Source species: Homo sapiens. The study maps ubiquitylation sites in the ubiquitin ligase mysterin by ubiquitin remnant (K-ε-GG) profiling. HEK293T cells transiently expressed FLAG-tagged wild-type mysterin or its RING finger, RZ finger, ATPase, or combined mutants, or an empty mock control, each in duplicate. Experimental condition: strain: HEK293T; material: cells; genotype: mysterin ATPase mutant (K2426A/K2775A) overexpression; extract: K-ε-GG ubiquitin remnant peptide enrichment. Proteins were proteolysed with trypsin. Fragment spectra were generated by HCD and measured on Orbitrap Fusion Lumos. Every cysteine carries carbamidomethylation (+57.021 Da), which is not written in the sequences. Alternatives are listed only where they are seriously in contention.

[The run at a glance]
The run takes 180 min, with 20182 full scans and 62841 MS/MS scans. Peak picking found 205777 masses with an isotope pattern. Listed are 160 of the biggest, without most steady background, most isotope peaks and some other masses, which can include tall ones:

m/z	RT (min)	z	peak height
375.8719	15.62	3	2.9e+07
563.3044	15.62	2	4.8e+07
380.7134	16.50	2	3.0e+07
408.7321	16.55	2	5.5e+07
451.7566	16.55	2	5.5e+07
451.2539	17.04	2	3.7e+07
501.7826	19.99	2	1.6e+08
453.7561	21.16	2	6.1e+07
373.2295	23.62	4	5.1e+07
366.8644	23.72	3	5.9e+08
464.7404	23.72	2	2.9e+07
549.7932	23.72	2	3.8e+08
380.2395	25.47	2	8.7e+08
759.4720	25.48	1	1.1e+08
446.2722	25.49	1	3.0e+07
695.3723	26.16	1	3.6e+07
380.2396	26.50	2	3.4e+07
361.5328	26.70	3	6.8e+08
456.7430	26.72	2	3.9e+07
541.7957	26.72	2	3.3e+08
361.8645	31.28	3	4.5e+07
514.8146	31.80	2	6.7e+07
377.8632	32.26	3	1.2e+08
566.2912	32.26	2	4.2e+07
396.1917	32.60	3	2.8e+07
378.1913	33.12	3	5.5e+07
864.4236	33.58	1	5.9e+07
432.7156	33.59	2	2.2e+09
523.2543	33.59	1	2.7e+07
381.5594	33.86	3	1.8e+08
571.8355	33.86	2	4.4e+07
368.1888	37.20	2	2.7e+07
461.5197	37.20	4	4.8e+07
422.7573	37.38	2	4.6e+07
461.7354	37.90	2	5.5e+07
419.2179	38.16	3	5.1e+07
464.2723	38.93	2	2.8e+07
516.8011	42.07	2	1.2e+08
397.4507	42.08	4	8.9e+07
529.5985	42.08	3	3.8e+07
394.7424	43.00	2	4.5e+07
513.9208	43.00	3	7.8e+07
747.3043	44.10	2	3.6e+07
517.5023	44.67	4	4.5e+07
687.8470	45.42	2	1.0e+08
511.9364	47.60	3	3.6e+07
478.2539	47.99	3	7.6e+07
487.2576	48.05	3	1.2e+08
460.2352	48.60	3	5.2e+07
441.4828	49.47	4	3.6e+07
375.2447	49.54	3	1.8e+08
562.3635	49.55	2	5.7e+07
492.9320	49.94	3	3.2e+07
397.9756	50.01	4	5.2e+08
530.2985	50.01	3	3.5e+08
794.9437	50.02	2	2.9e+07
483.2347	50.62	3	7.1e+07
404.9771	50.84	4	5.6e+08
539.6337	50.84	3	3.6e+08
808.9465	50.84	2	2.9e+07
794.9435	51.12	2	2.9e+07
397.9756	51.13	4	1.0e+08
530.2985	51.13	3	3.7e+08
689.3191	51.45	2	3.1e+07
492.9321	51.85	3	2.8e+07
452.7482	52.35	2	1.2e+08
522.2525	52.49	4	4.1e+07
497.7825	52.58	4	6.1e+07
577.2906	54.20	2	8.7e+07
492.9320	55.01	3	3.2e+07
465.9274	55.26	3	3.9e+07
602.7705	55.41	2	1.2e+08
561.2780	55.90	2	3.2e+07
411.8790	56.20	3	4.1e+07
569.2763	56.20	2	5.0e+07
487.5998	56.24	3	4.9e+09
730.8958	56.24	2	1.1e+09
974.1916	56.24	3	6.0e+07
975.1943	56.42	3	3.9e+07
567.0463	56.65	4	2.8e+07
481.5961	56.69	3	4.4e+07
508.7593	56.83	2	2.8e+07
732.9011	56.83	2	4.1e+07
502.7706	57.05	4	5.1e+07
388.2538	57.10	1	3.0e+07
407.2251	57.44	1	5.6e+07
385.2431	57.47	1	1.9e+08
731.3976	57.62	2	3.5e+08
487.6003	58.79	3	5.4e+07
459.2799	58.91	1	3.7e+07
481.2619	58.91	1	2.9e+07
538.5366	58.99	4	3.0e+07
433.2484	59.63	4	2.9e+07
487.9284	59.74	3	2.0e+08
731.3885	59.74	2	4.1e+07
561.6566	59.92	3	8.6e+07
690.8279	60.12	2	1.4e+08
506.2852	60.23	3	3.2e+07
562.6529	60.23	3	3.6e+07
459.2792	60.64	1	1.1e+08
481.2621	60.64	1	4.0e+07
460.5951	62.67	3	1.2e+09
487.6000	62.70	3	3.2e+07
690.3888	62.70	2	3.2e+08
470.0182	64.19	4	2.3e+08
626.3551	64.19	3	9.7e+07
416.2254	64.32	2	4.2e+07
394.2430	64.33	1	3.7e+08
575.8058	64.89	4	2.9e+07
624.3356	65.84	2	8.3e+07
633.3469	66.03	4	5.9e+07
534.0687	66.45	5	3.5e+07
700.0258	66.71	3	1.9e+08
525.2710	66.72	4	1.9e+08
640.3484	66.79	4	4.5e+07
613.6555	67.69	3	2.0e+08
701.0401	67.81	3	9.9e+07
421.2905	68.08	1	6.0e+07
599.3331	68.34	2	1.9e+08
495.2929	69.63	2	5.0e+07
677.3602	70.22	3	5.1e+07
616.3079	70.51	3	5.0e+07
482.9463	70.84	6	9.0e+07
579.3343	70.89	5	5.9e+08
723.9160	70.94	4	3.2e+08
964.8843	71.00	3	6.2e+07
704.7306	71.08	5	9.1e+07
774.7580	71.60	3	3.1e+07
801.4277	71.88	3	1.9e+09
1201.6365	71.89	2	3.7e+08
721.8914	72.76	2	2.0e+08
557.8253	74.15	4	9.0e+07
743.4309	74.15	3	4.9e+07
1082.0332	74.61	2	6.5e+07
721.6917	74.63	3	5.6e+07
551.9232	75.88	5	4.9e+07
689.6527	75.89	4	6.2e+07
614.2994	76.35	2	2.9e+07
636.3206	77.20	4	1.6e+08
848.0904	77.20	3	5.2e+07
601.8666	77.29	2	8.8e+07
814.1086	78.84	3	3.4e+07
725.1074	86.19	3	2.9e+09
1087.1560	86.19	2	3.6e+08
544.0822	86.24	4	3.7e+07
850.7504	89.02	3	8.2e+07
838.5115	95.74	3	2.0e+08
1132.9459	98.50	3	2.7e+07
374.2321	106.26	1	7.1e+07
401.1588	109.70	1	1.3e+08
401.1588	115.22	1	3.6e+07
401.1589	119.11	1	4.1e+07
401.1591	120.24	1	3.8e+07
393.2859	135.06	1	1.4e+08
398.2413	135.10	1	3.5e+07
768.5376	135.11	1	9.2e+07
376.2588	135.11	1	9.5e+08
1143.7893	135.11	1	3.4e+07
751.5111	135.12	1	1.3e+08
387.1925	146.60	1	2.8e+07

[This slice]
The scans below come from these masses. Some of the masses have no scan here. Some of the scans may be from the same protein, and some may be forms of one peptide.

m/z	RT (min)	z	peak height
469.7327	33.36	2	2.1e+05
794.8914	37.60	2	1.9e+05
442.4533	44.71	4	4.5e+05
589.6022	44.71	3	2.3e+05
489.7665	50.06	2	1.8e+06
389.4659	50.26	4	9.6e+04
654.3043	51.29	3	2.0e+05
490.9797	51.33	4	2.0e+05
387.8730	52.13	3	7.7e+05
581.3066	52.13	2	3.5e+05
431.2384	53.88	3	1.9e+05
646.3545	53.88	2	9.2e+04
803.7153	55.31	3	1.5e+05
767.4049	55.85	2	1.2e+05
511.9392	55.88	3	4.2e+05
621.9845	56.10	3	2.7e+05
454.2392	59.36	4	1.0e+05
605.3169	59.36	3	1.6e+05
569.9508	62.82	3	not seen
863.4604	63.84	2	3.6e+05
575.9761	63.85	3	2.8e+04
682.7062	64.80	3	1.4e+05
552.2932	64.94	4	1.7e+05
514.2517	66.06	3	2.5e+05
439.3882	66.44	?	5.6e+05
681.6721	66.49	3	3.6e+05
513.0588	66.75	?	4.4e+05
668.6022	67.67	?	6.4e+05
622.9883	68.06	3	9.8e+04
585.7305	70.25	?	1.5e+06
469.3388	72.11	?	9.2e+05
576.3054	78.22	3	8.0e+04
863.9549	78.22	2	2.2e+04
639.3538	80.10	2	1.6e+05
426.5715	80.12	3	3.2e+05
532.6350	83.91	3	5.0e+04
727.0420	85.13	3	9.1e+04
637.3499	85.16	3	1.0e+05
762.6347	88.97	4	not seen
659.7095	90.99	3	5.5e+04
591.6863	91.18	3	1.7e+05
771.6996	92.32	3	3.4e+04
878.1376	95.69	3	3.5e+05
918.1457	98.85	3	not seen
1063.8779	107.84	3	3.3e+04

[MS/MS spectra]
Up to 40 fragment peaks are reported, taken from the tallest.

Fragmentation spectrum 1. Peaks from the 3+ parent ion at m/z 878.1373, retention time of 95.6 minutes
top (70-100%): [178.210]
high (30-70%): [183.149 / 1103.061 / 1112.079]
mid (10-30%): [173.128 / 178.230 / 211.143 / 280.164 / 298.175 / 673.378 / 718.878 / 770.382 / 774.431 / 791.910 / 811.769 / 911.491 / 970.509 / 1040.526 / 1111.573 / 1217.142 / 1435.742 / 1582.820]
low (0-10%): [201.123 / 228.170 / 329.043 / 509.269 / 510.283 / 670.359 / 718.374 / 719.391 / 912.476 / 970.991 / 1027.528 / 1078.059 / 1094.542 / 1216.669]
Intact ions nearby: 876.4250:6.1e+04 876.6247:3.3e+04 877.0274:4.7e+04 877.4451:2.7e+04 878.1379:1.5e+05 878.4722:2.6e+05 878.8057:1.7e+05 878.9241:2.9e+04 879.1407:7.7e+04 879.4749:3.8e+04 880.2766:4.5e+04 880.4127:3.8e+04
Top candidate: no reliable match

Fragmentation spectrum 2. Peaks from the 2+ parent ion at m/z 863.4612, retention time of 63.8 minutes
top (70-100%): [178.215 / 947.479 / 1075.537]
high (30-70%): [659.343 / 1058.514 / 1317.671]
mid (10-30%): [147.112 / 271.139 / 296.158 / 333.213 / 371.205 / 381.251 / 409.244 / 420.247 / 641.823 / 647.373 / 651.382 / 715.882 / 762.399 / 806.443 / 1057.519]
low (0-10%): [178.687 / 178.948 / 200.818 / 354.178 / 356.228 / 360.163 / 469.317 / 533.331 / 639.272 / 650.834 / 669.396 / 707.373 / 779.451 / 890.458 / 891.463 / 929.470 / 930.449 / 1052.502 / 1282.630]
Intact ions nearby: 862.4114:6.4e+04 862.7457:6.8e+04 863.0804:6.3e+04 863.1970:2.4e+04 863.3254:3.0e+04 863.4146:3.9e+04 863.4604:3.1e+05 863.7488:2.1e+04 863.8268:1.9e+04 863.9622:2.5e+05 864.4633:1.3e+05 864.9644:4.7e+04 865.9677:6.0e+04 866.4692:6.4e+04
Top candidate: [Gln->pyro-Glu]-QALLK[GG]QGQDNLSSVK
Confidence: high, 99%
Fragment ions:
- 147.112: y1+ +K
- 333.213: y3+ +SV
- 420.247: y4+ +S
- 533.331: y5+ +L
- 647.373: y6+ +N
- 762.399: y7+ +D
- 890.458: y8+ +Q
- 947.479: y9+ +G
- 1075.537: y10+ +Q
- 1317.671: y11+ +K[GG]
- 659.343: y11++
- 715.882: y12++ +L
- 296.158: b3+ +[Gln->pyro-Glu]-QAL
- 409.244: b4+ +L
- 651.382: b5+ +K[GG]
- 929.470: y9-H2O+
- 930.449: y9-NH3+
- 1057.519: y10-H2O+
- 1058.514: y10-NH3+
- 650.834: y11-NH3++
- 707.373: y12-NH3++
- 381.251: a4+
- 356.228: internal LK[GG]
- 371.205: internal K[GG]Q
- 469.317: internal LLK[GG]

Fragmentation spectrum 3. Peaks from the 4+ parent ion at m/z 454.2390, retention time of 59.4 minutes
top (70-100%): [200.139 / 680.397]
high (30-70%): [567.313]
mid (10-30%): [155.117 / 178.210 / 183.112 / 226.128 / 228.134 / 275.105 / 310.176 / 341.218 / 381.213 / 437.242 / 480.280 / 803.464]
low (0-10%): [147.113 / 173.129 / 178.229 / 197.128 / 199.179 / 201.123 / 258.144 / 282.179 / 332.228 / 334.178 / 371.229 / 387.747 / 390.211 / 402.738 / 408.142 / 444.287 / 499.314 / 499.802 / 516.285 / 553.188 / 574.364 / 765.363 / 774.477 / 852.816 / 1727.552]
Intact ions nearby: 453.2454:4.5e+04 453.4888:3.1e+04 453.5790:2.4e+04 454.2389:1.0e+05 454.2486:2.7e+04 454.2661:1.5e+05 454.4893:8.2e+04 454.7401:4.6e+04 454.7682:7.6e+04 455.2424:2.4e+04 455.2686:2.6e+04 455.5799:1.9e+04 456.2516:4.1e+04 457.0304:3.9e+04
Top candidate: EDYYDIQLSIK[GG]GKK
Confidence: fairly high, 85%
Fragment ions:
- 147.113: y1+ +K
- 332.228: y3+ +GK
- 574.364: y4+ +K[GG]
- 774.477: y6+ +SI
- 387.747: y6++
- 444.287: y7++ +L
- 408.142: b3+ +EDY
- 499.314: y8-H2O++
- 499.802: y8-NH3++
- 553.188: b4-H2O+

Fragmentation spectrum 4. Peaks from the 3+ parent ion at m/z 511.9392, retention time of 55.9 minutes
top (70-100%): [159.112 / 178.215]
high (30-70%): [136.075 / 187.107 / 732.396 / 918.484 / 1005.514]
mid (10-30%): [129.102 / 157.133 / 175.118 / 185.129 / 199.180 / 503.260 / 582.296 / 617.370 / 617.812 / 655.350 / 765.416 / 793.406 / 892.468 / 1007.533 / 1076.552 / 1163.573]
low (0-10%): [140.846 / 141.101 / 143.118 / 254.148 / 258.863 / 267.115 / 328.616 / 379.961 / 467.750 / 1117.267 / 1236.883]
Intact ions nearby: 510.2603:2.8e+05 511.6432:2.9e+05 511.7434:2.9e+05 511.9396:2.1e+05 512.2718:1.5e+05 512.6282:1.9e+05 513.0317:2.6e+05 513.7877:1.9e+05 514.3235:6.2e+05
Top candidate: SVLASASWDK[GG]TVR
Confidence: high, 99%
Fragment ions:
- 175.118: y1+ +R
- 617.370: y4+ +K[GG]TV
- 732.396: y5+ +D
- 918.484: y6+ +W
- 1005.514: y7+ +S
- 503.260: y7++
- 1076.552: y8+ +A
- 1163.573: y9+ +S
- 582.296: y9++
- 617.812: y10++ +A
- 187.107: b2+ +SV
- 159.112: a2+
- 157.133: internal LA-CO
- 185.129: internal LA

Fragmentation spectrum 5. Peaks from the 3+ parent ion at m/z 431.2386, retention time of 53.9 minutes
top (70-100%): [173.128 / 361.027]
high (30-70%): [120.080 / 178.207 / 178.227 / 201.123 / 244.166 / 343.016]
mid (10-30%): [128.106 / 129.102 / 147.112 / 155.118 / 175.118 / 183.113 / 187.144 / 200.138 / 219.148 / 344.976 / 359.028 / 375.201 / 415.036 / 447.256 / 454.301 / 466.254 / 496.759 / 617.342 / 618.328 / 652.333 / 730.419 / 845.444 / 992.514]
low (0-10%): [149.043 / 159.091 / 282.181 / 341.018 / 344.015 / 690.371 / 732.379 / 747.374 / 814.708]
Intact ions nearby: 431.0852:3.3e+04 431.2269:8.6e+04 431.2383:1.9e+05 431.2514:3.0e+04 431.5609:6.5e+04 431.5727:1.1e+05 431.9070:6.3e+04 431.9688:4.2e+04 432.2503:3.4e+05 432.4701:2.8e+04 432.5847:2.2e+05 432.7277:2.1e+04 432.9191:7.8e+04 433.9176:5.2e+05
Top candidate: VTVFDLK[GG]NNK
Confidence: high, 99%
Fragment ions:
- 147.112: y1+ +K
- 375.201: y3+ +NN
- 617.342: y4+ +K[GG]
- 730.419: y5+ +L
- 845.444: y6+ +D
- 992.514: y7+ +F
- 496.759: y7++
- 201.123: b2+ +VT
- 447.256: b4+ +VF
- 129.102: y1-H2O+
- 183.113: b2-H2O+
- 282.181: b3-H2O+
- 173.128: a2+
- 120.080: immonium F

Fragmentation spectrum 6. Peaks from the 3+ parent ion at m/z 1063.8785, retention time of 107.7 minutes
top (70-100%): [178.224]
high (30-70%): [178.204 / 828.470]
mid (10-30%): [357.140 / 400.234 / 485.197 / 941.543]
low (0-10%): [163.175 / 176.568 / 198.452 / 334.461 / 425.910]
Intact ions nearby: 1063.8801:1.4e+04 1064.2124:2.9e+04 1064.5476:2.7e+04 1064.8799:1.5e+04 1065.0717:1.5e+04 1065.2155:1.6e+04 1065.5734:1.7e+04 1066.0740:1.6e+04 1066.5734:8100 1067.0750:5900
Top candidate: [Acetyl]-GEAGAGAGASGGPEASPEAEVVK[GG]LLPFLAPGAR
Confidence: low, 60%
Fragment ions:
- 400.234: y4+
- 828.470: y8+
- 941.543: y9+ +L
- 357.140: b4+
- 485.197: b6+ +AG

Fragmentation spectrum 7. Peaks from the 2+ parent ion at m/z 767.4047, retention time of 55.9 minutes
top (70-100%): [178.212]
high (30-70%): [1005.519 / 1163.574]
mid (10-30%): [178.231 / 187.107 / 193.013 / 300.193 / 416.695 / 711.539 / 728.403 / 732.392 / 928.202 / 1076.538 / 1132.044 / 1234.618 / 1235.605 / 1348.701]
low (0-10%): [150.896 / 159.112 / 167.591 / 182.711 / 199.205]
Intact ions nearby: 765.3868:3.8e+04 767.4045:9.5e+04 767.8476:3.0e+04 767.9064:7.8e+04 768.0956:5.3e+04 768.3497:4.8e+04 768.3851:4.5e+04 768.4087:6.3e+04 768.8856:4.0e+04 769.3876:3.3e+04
Same neutral mass as scan 4, in a different charge state and at about the same time. Recurring here: that scan's b2+, y5+, y7+, y8+ and y9+.
Top candidate: SVLASASWDK[GG]TVR
Confidence: high, 99%
Fragment ions:
- 732.392: y5+
- 1005.519: y7+ +SW
- 1076.538: y8+ +A
- 1163.574: y9+ +S
- 1234.618: y10+ +A
- 187.107: b2+ +SV
- 300.193: b3+ +L
- 159.112: a2+

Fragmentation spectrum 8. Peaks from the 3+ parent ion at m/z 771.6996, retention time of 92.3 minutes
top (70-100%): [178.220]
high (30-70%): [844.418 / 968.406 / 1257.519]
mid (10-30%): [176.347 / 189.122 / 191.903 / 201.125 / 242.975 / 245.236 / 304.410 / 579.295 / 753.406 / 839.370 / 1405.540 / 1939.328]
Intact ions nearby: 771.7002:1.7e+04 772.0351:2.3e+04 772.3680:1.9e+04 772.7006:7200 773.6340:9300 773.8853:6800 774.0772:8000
Top candidate: K[GG]TLNASDVLSAMEEMEFQR
Confidence: fairly high, 90%
Fragment ions:
- 579.295: y4+
- 839.370: y6+ +EM
- 968.406: y7+ +E
- 1257.519: y10+ +SAM
- 844.418: b7+

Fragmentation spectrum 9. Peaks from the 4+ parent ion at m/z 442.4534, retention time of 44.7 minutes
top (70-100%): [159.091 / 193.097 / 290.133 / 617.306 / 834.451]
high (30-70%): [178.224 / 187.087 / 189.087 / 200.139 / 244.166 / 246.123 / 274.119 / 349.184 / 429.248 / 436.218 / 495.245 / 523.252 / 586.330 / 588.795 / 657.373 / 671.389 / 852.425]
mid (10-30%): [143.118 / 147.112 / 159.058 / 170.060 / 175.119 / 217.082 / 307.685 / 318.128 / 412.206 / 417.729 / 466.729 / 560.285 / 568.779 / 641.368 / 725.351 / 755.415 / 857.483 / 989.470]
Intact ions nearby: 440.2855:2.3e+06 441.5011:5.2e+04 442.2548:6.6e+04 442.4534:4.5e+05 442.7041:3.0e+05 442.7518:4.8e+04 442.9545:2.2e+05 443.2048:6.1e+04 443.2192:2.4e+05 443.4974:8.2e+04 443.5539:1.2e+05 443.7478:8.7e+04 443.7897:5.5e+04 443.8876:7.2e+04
Top candidate: MWSEPFHSK[GG]SSSSR
Confidence: high, 99%
Fragment ions:
- 175.119: y1+ +R
- 349.184: y3+ +SS
- 436.218: y4+ +S
- 523.252: y5+ +S
- 852.425: y7+ +SK[GG]
- 989.470: y8+ +H
- 495.245: y8++
- 568.779: y9++ +F
- 617.306: y10++ +P
- 725.351: y12++ +SE
- 318.128: b2+ +MW
- 290.133: a2+
- 159.091: immonium W

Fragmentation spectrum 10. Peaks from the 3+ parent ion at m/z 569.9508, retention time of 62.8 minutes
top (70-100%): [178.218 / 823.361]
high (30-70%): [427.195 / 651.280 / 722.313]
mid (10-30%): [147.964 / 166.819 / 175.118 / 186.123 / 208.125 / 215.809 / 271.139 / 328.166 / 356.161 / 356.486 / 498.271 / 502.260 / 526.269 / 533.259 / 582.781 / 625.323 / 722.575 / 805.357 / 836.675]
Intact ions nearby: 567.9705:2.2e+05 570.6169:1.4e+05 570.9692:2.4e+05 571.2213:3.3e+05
Top candidate: EPFAVVK[GG]TASEMER
Confidence: fairly high, 90%
Fragment ions:
- 175.118: y1+ +R
- 651.280: y5+
- 722.313: y6+ +A
- 823.361: y7+ +T
- 533.259: y8++ +K[GG]
- 582.781: y9++ +V
- 805.357: y7-H2O+
- 356.161: b3-H2O+
- 427.195: b4-H2O+
- 526.269: b5-H2O+
- 625.323: b6-H2O+
- 502.260: internal K[GG]TAS

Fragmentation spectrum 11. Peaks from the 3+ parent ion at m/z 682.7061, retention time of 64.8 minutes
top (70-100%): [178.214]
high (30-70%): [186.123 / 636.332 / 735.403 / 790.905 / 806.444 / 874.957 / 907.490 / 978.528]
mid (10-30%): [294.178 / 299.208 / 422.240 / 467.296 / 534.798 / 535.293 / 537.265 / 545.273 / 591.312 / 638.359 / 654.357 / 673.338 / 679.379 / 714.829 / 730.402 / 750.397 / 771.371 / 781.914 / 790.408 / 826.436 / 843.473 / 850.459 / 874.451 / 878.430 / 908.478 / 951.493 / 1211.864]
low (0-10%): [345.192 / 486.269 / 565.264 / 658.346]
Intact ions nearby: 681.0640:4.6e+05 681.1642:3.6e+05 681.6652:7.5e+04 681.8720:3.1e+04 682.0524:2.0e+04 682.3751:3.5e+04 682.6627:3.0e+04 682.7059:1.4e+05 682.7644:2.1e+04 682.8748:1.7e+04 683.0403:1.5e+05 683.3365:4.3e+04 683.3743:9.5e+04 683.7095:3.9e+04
Top candidate: IGKPAPDFK[GG]ATAVVDGAFK
Confidence: high, 99%
Fragment ions:
- 294.178: y2+ +FK
- 422.240: y4+ +GA
- 537.265: y5+ +D
- 636.332: y6+ +V
- 735.403: y7+ +V
- 806.444: y8+ +A
- 907.490: y9+ +T
- 978.528: y10+ +A
- 790.408: y14++
- 874.451: y16++ +PA
- 299.208: b3+ +IGK
- 467.296: b5+ +PA
- 679.379: b7+ +PD
- 826.436: b8+ +F
- 534.798: b9++ +K[GG]
- 186.123: internal GK
- 486.269: internal K[GG]ATA
- 790.905: y14++ isotope
- 874.957: y16++ isotope

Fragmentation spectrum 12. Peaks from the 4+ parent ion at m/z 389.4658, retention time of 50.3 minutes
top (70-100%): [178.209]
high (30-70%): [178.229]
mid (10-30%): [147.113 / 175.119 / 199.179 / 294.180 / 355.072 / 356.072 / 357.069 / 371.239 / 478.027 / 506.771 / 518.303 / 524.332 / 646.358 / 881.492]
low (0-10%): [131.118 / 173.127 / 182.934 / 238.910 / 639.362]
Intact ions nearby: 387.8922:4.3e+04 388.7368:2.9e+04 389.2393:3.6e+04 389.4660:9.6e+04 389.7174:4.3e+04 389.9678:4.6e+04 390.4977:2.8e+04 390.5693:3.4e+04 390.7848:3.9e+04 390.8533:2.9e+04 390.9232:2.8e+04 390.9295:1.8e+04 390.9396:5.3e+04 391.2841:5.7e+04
Top candidate: LLSQTMK[GG]DHLVR
Confidence: fairly high, 90%
Fragment ions:
- 175.119: y1+ +R
- 524.332: y4+ +HLV
- 639.362: y5+ +D
- 881.492: y6+ +K[GG]
- 506.771: y7++ +M
- 199.179: a2+

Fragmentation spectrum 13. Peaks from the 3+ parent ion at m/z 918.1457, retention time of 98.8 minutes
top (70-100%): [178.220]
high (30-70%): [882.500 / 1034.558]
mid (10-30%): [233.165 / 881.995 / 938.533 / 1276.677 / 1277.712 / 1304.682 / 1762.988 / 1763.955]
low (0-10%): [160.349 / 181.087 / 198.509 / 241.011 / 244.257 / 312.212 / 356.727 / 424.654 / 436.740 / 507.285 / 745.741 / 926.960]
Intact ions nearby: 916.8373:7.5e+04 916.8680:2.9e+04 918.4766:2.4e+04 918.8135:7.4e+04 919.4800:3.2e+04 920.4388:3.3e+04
Top candidate: LFQEDDEIPLYLK[GG]GGVADALLYR
Confidence: low, 60%
Fragment ions:
- 1034.558: y10+
- 1276.677: y11+ +K[GG]
- 1762.988: y15+
- 881.995: y15++
- 938.533: y16++ +I
- 233.165: a2+
- 882.500: y15++ isotope

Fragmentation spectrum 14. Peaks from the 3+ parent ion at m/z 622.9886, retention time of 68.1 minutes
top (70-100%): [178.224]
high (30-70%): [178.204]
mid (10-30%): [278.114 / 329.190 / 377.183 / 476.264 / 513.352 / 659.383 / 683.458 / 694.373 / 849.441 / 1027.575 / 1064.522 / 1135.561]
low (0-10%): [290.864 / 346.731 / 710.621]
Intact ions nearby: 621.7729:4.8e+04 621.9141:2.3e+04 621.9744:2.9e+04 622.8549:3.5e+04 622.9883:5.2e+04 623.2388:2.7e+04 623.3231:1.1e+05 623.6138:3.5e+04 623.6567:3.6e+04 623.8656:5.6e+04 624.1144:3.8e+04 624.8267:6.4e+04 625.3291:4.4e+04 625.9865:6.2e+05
Top candidate: GGYVIK[GG]ASEGPAFFPGR
Confidence: fairly high, 90%
Fragment ions:
- 329.190: y3+ +PGR
- 476.264: y4+ +F
- 694.373: y6+ +AF
- 1064.522: y10+
- 1135.561: y11+ +A
- 278.114: b3+ +GGY
- 377.183: b4+ +V

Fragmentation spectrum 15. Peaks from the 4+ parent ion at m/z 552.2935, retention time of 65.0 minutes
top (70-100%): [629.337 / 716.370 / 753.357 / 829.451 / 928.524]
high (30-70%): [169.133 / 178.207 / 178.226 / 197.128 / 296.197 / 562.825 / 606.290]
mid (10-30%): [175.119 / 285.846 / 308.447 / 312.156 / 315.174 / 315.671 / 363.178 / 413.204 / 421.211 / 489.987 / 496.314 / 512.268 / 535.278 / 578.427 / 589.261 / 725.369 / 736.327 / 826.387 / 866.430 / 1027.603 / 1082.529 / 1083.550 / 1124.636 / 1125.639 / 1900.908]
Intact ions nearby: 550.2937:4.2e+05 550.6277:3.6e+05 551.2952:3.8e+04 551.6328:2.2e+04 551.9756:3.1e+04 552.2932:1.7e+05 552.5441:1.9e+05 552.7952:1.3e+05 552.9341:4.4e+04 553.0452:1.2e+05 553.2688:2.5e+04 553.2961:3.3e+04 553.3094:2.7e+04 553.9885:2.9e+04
Top candidate: KYEQGFITDPVVLSPK[GG]DR
Confidence: high, 99%
Fragment ions:
- 175.119: y1+ +R
- 629.337: y4+ +PK[GG]D
- 315.174: y4++
- 716.370: y5+ +S
- 829.451: y6+ +L
- 928.524: y7+ +V
- 1027.603: y8+ +V
- 1124.636: y9+ +P
- 562.825: y9++
- 421.211: b3+ +KYE
- 606.290: b5+ +QG
- 753.357: b6+ +F
- 866.430: b7+ +I
- 1082.529: b9+ +TD
- 589.261: b5-NH3+
- 736.327: b6-NH3+
- 169.133: internal PV-CO
- 197.128: internal PV
- 296.197: internal PVV
- 312.156: internal DPV
- 413.204: internal TDPV
- 496.314: internal PVVLS
- 1125.639: y9+ isotope

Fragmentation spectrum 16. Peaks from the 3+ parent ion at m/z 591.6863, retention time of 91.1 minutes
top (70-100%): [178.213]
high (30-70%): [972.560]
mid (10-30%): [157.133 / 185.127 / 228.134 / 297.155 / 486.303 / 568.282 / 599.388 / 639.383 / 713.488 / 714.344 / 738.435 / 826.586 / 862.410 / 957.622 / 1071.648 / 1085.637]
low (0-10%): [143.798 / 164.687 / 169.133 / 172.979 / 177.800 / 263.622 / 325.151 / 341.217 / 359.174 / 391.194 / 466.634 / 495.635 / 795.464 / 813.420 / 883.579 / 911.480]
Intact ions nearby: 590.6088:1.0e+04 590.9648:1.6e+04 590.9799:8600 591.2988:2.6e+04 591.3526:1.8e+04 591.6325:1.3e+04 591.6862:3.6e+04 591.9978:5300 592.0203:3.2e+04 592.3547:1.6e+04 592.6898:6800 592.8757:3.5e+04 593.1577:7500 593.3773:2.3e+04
Top candidate: LALYNLLAYVK[GG]HLK
Confidence: medium, 70%
Also possible: LALYNLLAYVKHLK[GG] (very low, 20%)
Fragment ions (best match):
- 639.383: y4+
- 972.560: y7+ +AYV
- 1085.637: y8+ +L
- 185.127: b2+ +LA
- 157.133: a2+
- 341.217: internal NLL
- 391.194: internal LYN

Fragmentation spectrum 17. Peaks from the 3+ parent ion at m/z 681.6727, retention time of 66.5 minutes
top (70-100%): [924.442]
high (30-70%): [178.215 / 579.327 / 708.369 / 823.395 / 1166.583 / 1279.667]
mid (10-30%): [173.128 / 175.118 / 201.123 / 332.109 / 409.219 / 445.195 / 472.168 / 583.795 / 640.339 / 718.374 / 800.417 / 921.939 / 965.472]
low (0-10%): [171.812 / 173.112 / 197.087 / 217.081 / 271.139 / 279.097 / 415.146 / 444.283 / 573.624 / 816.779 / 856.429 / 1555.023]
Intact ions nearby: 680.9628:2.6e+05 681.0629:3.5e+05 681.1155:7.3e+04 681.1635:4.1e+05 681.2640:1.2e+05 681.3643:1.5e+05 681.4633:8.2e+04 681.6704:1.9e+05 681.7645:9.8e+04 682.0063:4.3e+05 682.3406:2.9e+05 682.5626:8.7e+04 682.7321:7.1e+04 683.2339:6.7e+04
Top candidate: LSEDYGVLK[GG]TDEGIAYR
Confidence: high, 99%
Fragment ions:
- 175.118: y1+ +R
- 409.219: y3+ +AY
- 579.327: y5+ +GI
- 708.369: y6+ +E
- 823.395: y7+ +D
- 924.442: y8+ +T
- 1166.583: y9+ +K[GG]
- 583.795: y9++
- 1279.667: y10+ +L
- 640.339: y10++
- 718.374: y12++ +GV
- 921.939: y15++ +EDY
- 965.472: y16++ +S
- 201.123: b2+ +LS
- 445.195: b4+ +ED
- 173.128: a2+
- 217.081: internal SE
- 279.097: internal DY
- 332.109: internal SED

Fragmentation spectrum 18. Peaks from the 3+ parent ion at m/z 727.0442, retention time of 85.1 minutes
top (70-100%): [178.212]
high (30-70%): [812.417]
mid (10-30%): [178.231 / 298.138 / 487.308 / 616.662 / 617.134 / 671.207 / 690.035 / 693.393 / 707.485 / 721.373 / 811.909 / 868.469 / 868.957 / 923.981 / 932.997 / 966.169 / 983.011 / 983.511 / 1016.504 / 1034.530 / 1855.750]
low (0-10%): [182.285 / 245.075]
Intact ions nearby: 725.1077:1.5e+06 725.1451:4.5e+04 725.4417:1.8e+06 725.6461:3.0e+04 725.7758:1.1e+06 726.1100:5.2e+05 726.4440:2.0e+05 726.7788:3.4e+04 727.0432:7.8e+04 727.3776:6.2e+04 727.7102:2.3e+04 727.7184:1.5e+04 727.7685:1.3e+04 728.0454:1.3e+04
Top candidate: unassigned

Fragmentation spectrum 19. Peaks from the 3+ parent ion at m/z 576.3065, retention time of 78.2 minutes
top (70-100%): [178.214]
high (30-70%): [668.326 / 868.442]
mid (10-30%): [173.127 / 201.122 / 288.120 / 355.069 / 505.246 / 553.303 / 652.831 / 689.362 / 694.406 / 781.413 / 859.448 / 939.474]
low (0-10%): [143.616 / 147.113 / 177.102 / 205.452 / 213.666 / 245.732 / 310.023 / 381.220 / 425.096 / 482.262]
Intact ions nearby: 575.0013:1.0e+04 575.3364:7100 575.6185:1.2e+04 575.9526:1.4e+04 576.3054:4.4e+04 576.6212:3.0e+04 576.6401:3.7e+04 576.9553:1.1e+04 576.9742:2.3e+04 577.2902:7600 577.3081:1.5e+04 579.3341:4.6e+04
Top candidate: ALK[GG]DFVASIDATYAK
Confidence: high, 99%
Fragment ions:
- 147.113: y1+ +K
- 482.262: y4+ +TYA
- 553.303: y5+ +A
- 668.326: y6+ +D
- 781.413: y7+ +I
- 868.442: y8+ +S
- 939.474: y9+ +A
- 689.362: b5+
- 201.122: y2-NH3+
- 288.120: internal DAT

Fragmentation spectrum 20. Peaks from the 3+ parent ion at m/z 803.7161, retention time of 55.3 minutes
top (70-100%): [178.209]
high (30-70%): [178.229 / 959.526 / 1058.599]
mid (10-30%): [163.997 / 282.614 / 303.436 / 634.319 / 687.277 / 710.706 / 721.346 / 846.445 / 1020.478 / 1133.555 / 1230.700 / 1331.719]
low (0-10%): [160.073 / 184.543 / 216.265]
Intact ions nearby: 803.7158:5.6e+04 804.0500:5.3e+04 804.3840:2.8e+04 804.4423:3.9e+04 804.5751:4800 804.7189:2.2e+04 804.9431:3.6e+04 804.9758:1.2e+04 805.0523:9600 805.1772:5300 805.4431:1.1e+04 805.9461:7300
Top candidate: M[Oxidation]QNDSILK[GG]SELGNQSPSTSSR
Confidence: low, 60%
Fragment ions:
- 634.319: y6+
- 721.346: y7+ +S
- 1020.478: y10+ +GNQ
- 1133.555: y11+ +L
- 687.277: b6-H2O+

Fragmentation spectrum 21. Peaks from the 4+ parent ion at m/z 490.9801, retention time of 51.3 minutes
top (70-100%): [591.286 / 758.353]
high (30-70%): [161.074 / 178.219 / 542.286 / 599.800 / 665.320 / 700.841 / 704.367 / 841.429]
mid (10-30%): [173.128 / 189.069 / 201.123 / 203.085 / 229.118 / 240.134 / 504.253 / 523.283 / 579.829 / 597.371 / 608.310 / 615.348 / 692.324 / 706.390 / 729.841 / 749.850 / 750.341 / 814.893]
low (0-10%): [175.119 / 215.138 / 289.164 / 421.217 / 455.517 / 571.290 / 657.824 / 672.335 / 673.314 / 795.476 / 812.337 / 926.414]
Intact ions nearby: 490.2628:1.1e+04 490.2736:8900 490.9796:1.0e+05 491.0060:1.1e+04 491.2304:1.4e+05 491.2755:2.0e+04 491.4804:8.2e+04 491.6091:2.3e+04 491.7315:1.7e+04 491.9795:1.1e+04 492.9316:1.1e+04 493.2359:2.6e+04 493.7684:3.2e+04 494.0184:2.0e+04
Top candidate: GMGSLDAMDK[GG]HLSSQNR
Confidence: high, 99%
Fragment ions:
- 175.119: y1+ +R
- 289.164: y2+ +N
- 504.253: y4+ +SQ
- 591.286: y5+ +S
- 704.367: y6+ +L
- 841.429: y7+ +H
- 421.217: y7++
- 542.286: y8++ +K[GG]
- 599.800: y9++ +D
- 665.320: y10++ +M
- 700.841: y11++ +A
- 758.353: y12++ +D
- 814.893: y13++ +L
- 189.069: b2+ +GM
- 692.324: y11-NH3++
- 161.074: a2+
- 173.128: internal SL-CO
- 201.123: internal SL
- 203.085: internal AM
- 229.118: internal LD

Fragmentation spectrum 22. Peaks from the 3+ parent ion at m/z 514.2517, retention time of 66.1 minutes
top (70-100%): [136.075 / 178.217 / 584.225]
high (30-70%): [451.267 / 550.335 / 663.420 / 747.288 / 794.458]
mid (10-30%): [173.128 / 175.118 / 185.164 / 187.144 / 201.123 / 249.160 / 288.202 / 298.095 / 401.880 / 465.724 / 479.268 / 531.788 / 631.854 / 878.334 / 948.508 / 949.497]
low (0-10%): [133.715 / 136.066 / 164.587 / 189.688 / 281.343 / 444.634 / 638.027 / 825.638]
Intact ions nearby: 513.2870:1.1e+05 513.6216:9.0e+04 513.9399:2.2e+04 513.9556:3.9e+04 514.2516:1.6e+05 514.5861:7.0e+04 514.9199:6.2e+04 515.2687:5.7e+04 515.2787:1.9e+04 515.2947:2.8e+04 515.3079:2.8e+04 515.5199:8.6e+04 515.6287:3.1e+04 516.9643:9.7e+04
Top candidate: HCTNAYMLVYIR
Confidence: high, 99%
Fragment ions:
- 175.118: y1+ +R
- 288.202: y2+ +I
- 451.267: y3+ +Y
- 550.335: y4+ +V
- 663.420: y5+ +L
- 794.458: y6+ +M
- 479.268: y7++ +Y
- 298.095: b2+ +HC
- 584.225: b5+ +TNA
- 747.288: b6+ +Y
- 878.334: b7+ +M
- 136.075: immonium Y

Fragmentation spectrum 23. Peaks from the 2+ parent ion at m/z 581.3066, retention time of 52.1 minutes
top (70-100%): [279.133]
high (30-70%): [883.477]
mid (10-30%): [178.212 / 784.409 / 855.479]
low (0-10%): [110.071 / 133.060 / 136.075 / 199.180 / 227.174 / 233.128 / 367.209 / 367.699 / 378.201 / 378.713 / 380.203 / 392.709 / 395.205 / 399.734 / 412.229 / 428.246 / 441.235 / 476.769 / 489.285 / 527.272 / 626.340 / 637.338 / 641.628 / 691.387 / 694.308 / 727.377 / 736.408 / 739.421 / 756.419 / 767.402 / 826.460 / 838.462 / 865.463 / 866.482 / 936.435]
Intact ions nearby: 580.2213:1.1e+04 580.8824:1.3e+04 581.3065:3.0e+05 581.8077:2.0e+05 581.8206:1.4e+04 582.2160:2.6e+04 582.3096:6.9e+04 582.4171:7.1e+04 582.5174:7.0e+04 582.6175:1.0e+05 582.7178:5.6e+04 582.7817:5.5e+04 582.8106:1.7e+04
Top candidate: GSIHK[GG]FVPY
Confidence: fairly high, 95%
Fragment ions:
- 279.133: y2+ +PY
- 378.201: y3+ +V
- 767.402: y5+ +K[GG]F
- 395.205: b4+
- 637.338: b5+ +K[GG]
- 784.409: b6+ +F
- 392.709: b6++
- 883.477: b7+ +V
- 865.463: b7-H2O+
- 367.209: a4+
- 756.419: a6+
- 855.479: a7+
- 380.203: internal HK[GG]
- 527.272: internal HK[GG]F
- 626.340: internal HK[GG]FV
- 110.071: immonium H
- 136.075: immonium Y

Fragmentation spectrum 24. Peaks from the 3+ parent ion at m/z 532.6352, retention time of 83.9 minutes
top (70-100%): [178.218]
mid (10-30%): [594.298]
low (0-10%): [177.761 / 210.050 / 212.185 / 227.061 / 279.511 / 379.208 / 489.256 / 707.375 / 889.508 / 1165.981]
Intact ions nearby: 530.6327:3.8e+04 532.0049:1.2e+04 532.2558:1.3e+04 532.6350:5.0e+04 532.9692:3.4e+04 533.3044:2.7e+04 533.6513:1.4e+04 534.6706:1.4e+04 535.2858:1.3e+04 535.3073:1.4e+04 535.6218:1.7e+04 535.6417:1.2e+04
Top candidate: K[GG]VLLSSFLSQFGR
Confidence: fairly high, 90%
Fragment ions:
- 379.208: y3+ +FGR
- 594.298: y5+ +SQ
- 707.375: y6+ +L
- 889.508: b7+
- 489.256: y4-H2O+

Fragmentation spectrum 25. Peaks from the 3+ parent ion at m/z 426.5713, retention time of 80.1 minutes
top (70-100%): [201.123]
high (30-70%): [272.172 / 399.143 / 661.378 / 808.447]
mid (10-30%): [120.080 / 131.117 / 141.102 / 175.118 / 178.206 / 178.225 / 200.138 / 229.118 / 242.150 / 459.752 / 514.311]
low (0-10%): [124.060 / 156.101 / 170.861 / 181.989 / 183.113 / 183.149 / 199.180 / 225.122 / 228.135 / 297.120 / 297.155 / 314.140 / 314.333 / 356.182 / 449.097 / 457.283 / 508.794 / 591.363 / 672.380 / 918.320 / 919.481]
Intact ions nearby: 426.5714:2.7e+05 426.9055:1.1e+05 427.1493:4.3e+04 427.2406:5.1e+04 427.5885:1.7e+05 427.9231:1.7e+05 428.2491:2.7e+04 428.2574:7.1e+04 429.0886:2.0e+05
Top candidate: DLLQFFK[GG]PR
Confidence: high, 99%
Fragment ions:
- 175.118: y1+ +R
- 272.172: y2+ +P
- 514.311: y3+ +K[GG]
- 661.378: y4+ +F
- 808.447: y5+ +F
- 229.118: b2+ +DL
- 919.481: y6-NH3+
- 201.123: a2+
- 242.150: internal LQ
- 120.080: immonium F

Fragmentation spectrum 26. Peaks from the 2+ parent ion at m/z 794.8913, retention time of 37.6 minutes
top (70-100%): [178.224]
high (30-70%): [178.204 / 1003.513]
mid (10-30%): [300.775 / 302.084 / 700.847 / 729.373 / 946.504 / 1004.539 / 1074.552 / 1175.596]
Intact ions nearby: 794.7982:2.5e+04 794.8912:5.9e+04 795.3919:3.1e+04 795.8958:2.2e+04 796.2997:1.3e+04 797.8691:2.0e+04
Top candidate: MGPGATAGGAEK[GG]SNVK
Confidence: medium, 80%
Also possible: MGPGATAGGAEKSNVK[GG] (very low, 10%)
Fragment ions (best match):
- 946.504: y8+
- 1003.513: y9+ +G
- 1074.552: y10+ +A
- 1175.596: y11+ +T
- 700.847: y14++ +PGA
- 729.373: y15++ +G

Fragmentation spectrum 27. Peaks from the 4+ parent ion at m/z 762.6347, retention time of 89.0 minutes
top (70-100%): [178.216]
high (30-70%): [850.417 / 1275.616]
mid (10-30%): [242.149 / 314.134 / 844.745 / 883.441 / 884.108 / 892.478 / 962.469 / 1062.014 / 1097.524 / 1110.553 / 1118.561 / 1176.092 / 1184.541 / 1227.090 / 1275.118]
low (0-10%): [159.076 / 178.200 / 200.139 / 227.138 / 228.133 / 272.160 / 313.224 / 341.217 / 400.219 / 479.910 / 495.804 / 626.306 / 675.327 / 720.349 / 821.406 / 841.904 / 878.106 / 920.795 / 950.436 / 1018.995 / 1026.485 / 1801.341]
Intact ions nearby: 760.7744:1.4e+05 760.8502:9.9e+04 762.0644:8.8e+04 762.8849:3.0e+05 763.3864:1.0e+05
Top candidate: SAIQVPTDLAQK[GG]FADTHSMPLFETSAK
Confidence: fairly high, 90%
Fragment ions:
- 892.478: y8+
- 1110.553: y10+ +SM
- 962.469: y16++
- 1062.014: y18++ +AQ
- 1118.561: y19++ +L
- 1275.118: y22++ +PTD
- 850.417: y22+++
- 883.441: y23+++ +V
- 159.076: b2+ +SA
- 272.160: b3+ +I
- 400.219: b4+ +Q
- 200.139: y2-H2O+
- 314.134: internal PTD
- 341.217: internal IQV
- 1275.616: y22++ isotope

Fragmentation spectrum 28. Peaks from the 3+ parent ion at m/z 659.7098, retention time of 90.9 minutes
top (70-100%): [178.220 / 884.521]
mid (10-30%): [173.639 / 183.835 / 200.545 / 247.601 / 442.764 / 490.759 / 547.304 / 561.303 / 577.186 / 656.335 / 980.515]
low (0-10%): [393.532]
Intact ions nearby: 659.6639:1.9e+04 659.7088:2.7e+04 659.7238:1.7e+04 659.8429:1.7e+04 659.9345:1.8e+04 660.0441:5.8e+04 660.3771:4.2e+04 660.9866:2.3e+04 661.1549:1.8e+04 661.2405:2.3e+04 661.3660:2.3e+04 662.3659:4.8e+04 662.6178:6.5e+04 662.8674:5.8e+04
Top candidate: K[GG]EGGLGPLNIPLLADVTR
Confidence: low, 60%
Fragment ions:
- 561.303: y5+
- 884.521: y8+ +PLL
- 442.764: y8++
- 656.335: b6+
- 980.515: b9+ +PLN
- 490.759: b9++
- 547.304: b10++ +I

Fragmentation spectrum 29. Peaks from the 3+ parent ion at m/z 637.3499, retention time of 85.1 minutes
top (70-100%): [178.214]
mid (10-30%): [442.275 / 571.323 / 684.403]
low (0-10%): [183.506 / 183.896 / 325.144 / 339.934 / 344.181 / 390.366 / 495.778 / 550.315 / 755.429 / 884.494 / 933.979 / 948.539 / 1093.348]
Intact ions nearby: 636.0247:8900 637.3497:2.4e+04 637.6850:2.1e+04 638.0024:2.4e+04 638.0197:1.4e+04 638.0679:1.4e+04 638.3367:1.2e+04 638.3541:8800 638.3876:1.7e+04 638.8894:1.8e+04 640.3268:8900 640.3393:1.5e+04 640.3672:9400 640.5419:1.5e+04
Top candidate: LNESK[GG]LVQEALEAVPR
Confidence: fairly high, 90%
Fragment ions:
- 442.275: y4+
- 571.323: y5+ +E
- 684.403: y6+ +L
- 755.429: y7+ +A
- 884.494: y8+ +E

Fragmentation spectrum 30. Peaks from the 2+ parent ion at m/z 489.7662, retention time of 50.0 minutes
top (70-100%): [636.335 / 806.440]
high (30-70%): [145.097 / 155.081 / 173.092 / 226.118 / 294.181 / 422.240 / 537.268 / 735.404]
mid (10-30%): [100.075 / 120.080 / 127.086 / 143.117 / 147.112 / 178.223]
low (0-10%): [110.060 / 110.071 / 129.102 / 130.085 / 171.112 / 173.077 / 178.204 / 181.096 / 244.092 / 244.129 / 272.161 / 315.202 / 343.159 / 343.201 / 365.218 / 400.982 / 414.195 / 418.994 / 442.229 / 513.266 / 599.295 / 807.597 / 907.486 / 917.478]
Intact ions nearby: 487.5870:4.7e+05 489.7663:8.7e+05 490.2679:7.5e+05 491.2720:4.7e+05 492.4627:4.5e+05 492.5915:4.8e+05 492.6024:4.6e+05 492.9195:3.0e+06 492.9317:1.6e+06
Against scan 11, this peptide measures about 1067.58 Da lighter. Recurring here: that scan's y2+, y4+, y5+, y6+, y7+, y8+ and y9+.
Top candidate: ATAVVDGAFK
Confidence: high, 99%
Fragment ions:
- 147.112: y1+ +K
- 294.181: y2+ +F
- 365.218: y3+ +A
- 422.240: y4+ +G
- 537.268: y5+ +D
- 636.335: y6+ +V
- 735.404: y7+ +V
- 806.440: y8+ +A
- 907.486: y9+ +T
- 173.092: b2+ +AT
- 244.129: b3+ +A
- 343.201: b4+ +V
- 129.102: y1-H2O+
- 130.085: y1-NH3+
- 155.081: b2-H2O+
- 226.118: b3-H2O+
- 145.097: a2+
- 315.202: a4+
- 143.117: internal AV-CO
- 171.112: internal AV
- 244.092: internal DGA
- 272.161: internal TAV
- 343.159: internal VDGA
- 120.080: immonium F

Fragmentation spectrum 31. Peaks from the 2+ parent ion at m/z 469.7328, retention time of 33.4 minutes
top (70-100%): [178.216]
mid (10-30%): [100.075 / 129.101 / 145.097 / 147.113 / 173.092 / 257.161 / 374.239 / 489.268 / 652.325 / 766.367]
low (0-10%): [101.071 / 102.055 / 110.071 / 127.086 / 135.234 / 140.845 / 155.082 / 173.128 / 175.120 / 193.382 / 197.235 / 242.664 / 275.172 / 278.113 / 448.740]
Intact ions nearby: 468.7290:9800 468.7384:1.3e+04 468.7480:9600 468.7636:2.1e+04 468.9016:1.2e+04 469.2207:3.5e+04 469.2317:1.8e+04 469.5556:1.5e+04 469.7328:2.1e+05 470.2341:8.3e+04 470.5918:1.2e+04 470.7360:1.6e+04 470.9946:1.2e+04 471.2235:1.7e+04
Top candidate: unassigned

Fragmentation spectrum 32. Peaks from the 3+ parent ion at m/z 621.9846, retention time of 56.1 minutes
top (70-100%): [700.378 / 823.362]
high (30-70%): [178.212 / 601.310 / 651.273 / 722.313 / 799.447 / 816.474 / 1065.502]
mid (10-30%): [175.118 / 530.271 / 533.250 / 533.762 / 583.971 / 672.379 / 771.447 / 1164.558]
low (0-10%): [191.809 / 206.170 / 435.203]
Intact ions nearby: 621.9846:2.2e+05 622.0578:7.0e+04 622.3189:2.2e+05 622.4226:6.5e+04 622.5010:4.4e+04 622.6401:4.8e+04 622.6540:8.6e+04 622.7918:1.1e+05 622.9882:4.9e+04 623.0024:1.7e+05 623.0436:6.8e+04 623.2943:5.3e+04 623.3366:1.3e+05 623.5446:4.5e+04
Compared with scan 10, the neutral mass is about 156.10 Da heavier. The peaks in common include that scan's y1+, y5+, y6+, y7+ and y8++.
Top candidate: REPFAVVK[GG]TASEMER
Confidence: high, 99%
Fragment ions:
- 175.118: y1+ +R
- 435.203: y3+ +ME
- 651.273: y5+ +SE
- 722.313: y6+ +A
- 823.362: y7+ +T
- 1065.502: y8+ +K[GG]
- 533.250: y8++
- 1164.558: y9+ +V
- 530.271: b4+
- 601.310: b5+ +A
- 700.378: b6+ +V
- 799.447: b7+ +V
- 672.379: a6+
- 771.447: a7+

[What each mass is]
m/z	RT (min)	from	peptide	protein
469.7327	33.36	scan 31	unknown	-
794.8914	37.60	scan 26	MGPGATAGGAEK[GG]SNVK (site uncertain)	RAB1A
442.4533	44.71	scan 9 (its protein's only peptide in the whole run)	MWSEPFHSK[GG]SSSSR	SPPL3 (rests on one peptide)
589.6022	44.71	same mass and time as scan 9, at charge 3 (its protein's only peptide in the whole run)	MWSEPFHSK[GG]SSSSR	SPPL3 (rests on one peptide)
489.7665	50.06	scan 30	ATAVVDGAFK	PRDX2
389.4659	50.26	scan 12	LLSQTMK[GG]DHLVR	LRBA
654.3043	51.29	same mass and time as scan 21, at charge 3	GMGSLDAMDK[GG]HLSSQNR	IMPDH2
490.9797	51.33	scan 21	GMGSLDAMDK[GG]HLSSQNR	IMPDH2
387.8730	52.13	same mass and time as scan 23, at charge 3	GSIHK[GG]FVPY	IMPDH2
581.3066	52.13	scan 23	GSIHK[GG]FVPY	IMPDH2
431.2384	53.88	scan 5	VTVFDLK[GG]NNK	PWP2
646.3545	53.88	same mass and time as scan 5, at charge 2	VTVFDLK[GG]NNK	PWP2
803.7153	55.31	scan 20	M[Oxidation]QNDSILK[GG]SELGNQSPSTSSR (uncertain)	TOR1AIP1, if the peptide is right
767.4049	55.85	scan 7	SVLASASWDK[GG]TVR	PWP2
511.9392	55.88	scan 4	SVLASASWDK[GG]TVR	PWP2
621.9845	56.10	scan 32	REPFAVVK[GG]TASEMER	AMBRA1
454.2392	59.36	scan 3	EDYYDIQLSIK[GG]GKK	USP7
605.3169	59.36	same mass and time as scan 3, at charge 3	EDYYDIQLSIK[GG]GKK	USP7
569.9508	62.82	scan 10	EPFAVVK[GG]TASEMER	AMBRA1
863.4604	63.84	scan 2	[Gln->pyro-Glu]-QALLK[GG]QGQDNLSSVK	ERP29
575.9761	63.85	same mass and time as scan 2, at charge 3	[Gln->pyro-Glu]-QALLK[GG]QGQDNLSSVK	ERP29
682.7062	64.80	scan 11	IGKPAPDFK[GG]ATAVVDGAFK	PRDX2
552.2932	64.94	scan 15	KYEQGFITDPVVLSPK[GG]DR	IMPDH2
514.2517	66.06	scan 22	HCTNAYMLVYIR	USP7
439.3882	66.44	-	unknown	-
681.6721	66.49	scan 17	LSEDYGVLK[GG]TDEGIAYR	PRDX2
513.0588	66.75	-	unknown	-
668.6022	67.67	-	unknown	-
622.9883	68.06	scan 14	GGYVIK[GG]ASEGPAFFPGR	FARSB
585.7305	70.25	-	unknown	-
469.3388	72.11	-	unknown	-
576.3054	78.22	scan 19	ALK[GG]DFVASIDATYAK	MCM3
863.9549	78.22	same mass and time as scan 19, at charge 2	ALK[GG]DFVASIDATYAK	MCM3
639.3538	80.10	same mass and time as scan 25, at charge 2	DLLQFFK[GG]PR	USP7
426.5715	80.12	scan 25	DLLQFFK[GG]PR	USP7
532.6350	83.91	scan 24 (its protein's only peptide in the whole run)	K[GG]VLLSSFLSQFGR	BCDIN3D (rests on one peptide)
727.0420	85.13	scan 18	unknown	-
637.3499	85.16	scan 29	LNESK[GG]LVQEALEAVPR	PWP2
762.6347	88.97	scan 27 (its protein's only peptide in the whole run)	SAIQVPTDLAQK[GG]FADTHSMPLFETSAK	RAB33B (rests on one peptide)
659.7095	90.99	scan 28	K[GG]EGGLGPLNIPLLADVTR (uncertain)	PRDX2, if the peptide is right
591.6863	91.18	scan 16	LALYNLLAYVK[GG]HLK (site uncertain)	IFIT5
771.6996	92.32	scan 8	K[GG]TLNASDVLSAMEEMEFQR	POLE3
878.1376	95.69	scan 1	unknown	-
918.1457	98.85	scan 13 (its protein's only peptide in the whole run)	LFQEDDEIPLYLK[GG]GGVADALLYR (uncertain)	COX7A2, if the peptide is right (rests on one peptide)
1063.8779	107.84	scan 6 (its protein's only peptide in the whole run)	[Acetyl]-GEAGAGAGASGGPEASPEAEVVK[GG]LLPFLAPGAR (uncertain)	HGH1, if the peptide is right (rests on one peptide)

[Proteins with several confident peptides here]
- Scans 3, 22 and 25: 3 peptides of Ubiquitin carboxyl-terminal hydrolase 7 (USP7, Q93009). These scans cover residues 345-358, 509-520 and 863-871 of its 1102 residues.
- Scans 4, 5, 7 and 29: 3 peptides of Periodic tryptophan protein 2 homolog (PWP2, Q15269). These scans cover residues 37-46, 514-526 and 769-784 of its 919 residues.
- Scans 10 and 32: 2 peptides of Activating molecule in BECN1-regulated autophagy protein 1 (AMBRA1, Q9C0C7). These scans cover residues 168-182 of its 1298 residues.
- Scans 11, 17 and 30: 3 peptides of Peroxiredoxin-2 (PRDX2, P32119). These scans cover residues 8-26 and 111-127 of its 198 residues. Scan 28 may belong here too.
- Scans 15, 21 and 23: 3 peptides of Inosine-5'-monophosphate dehydrogenase 2 (IMPDH2, P12268). These scans cover residues 109-126, 413-429 and 451-459 of its 514 residues.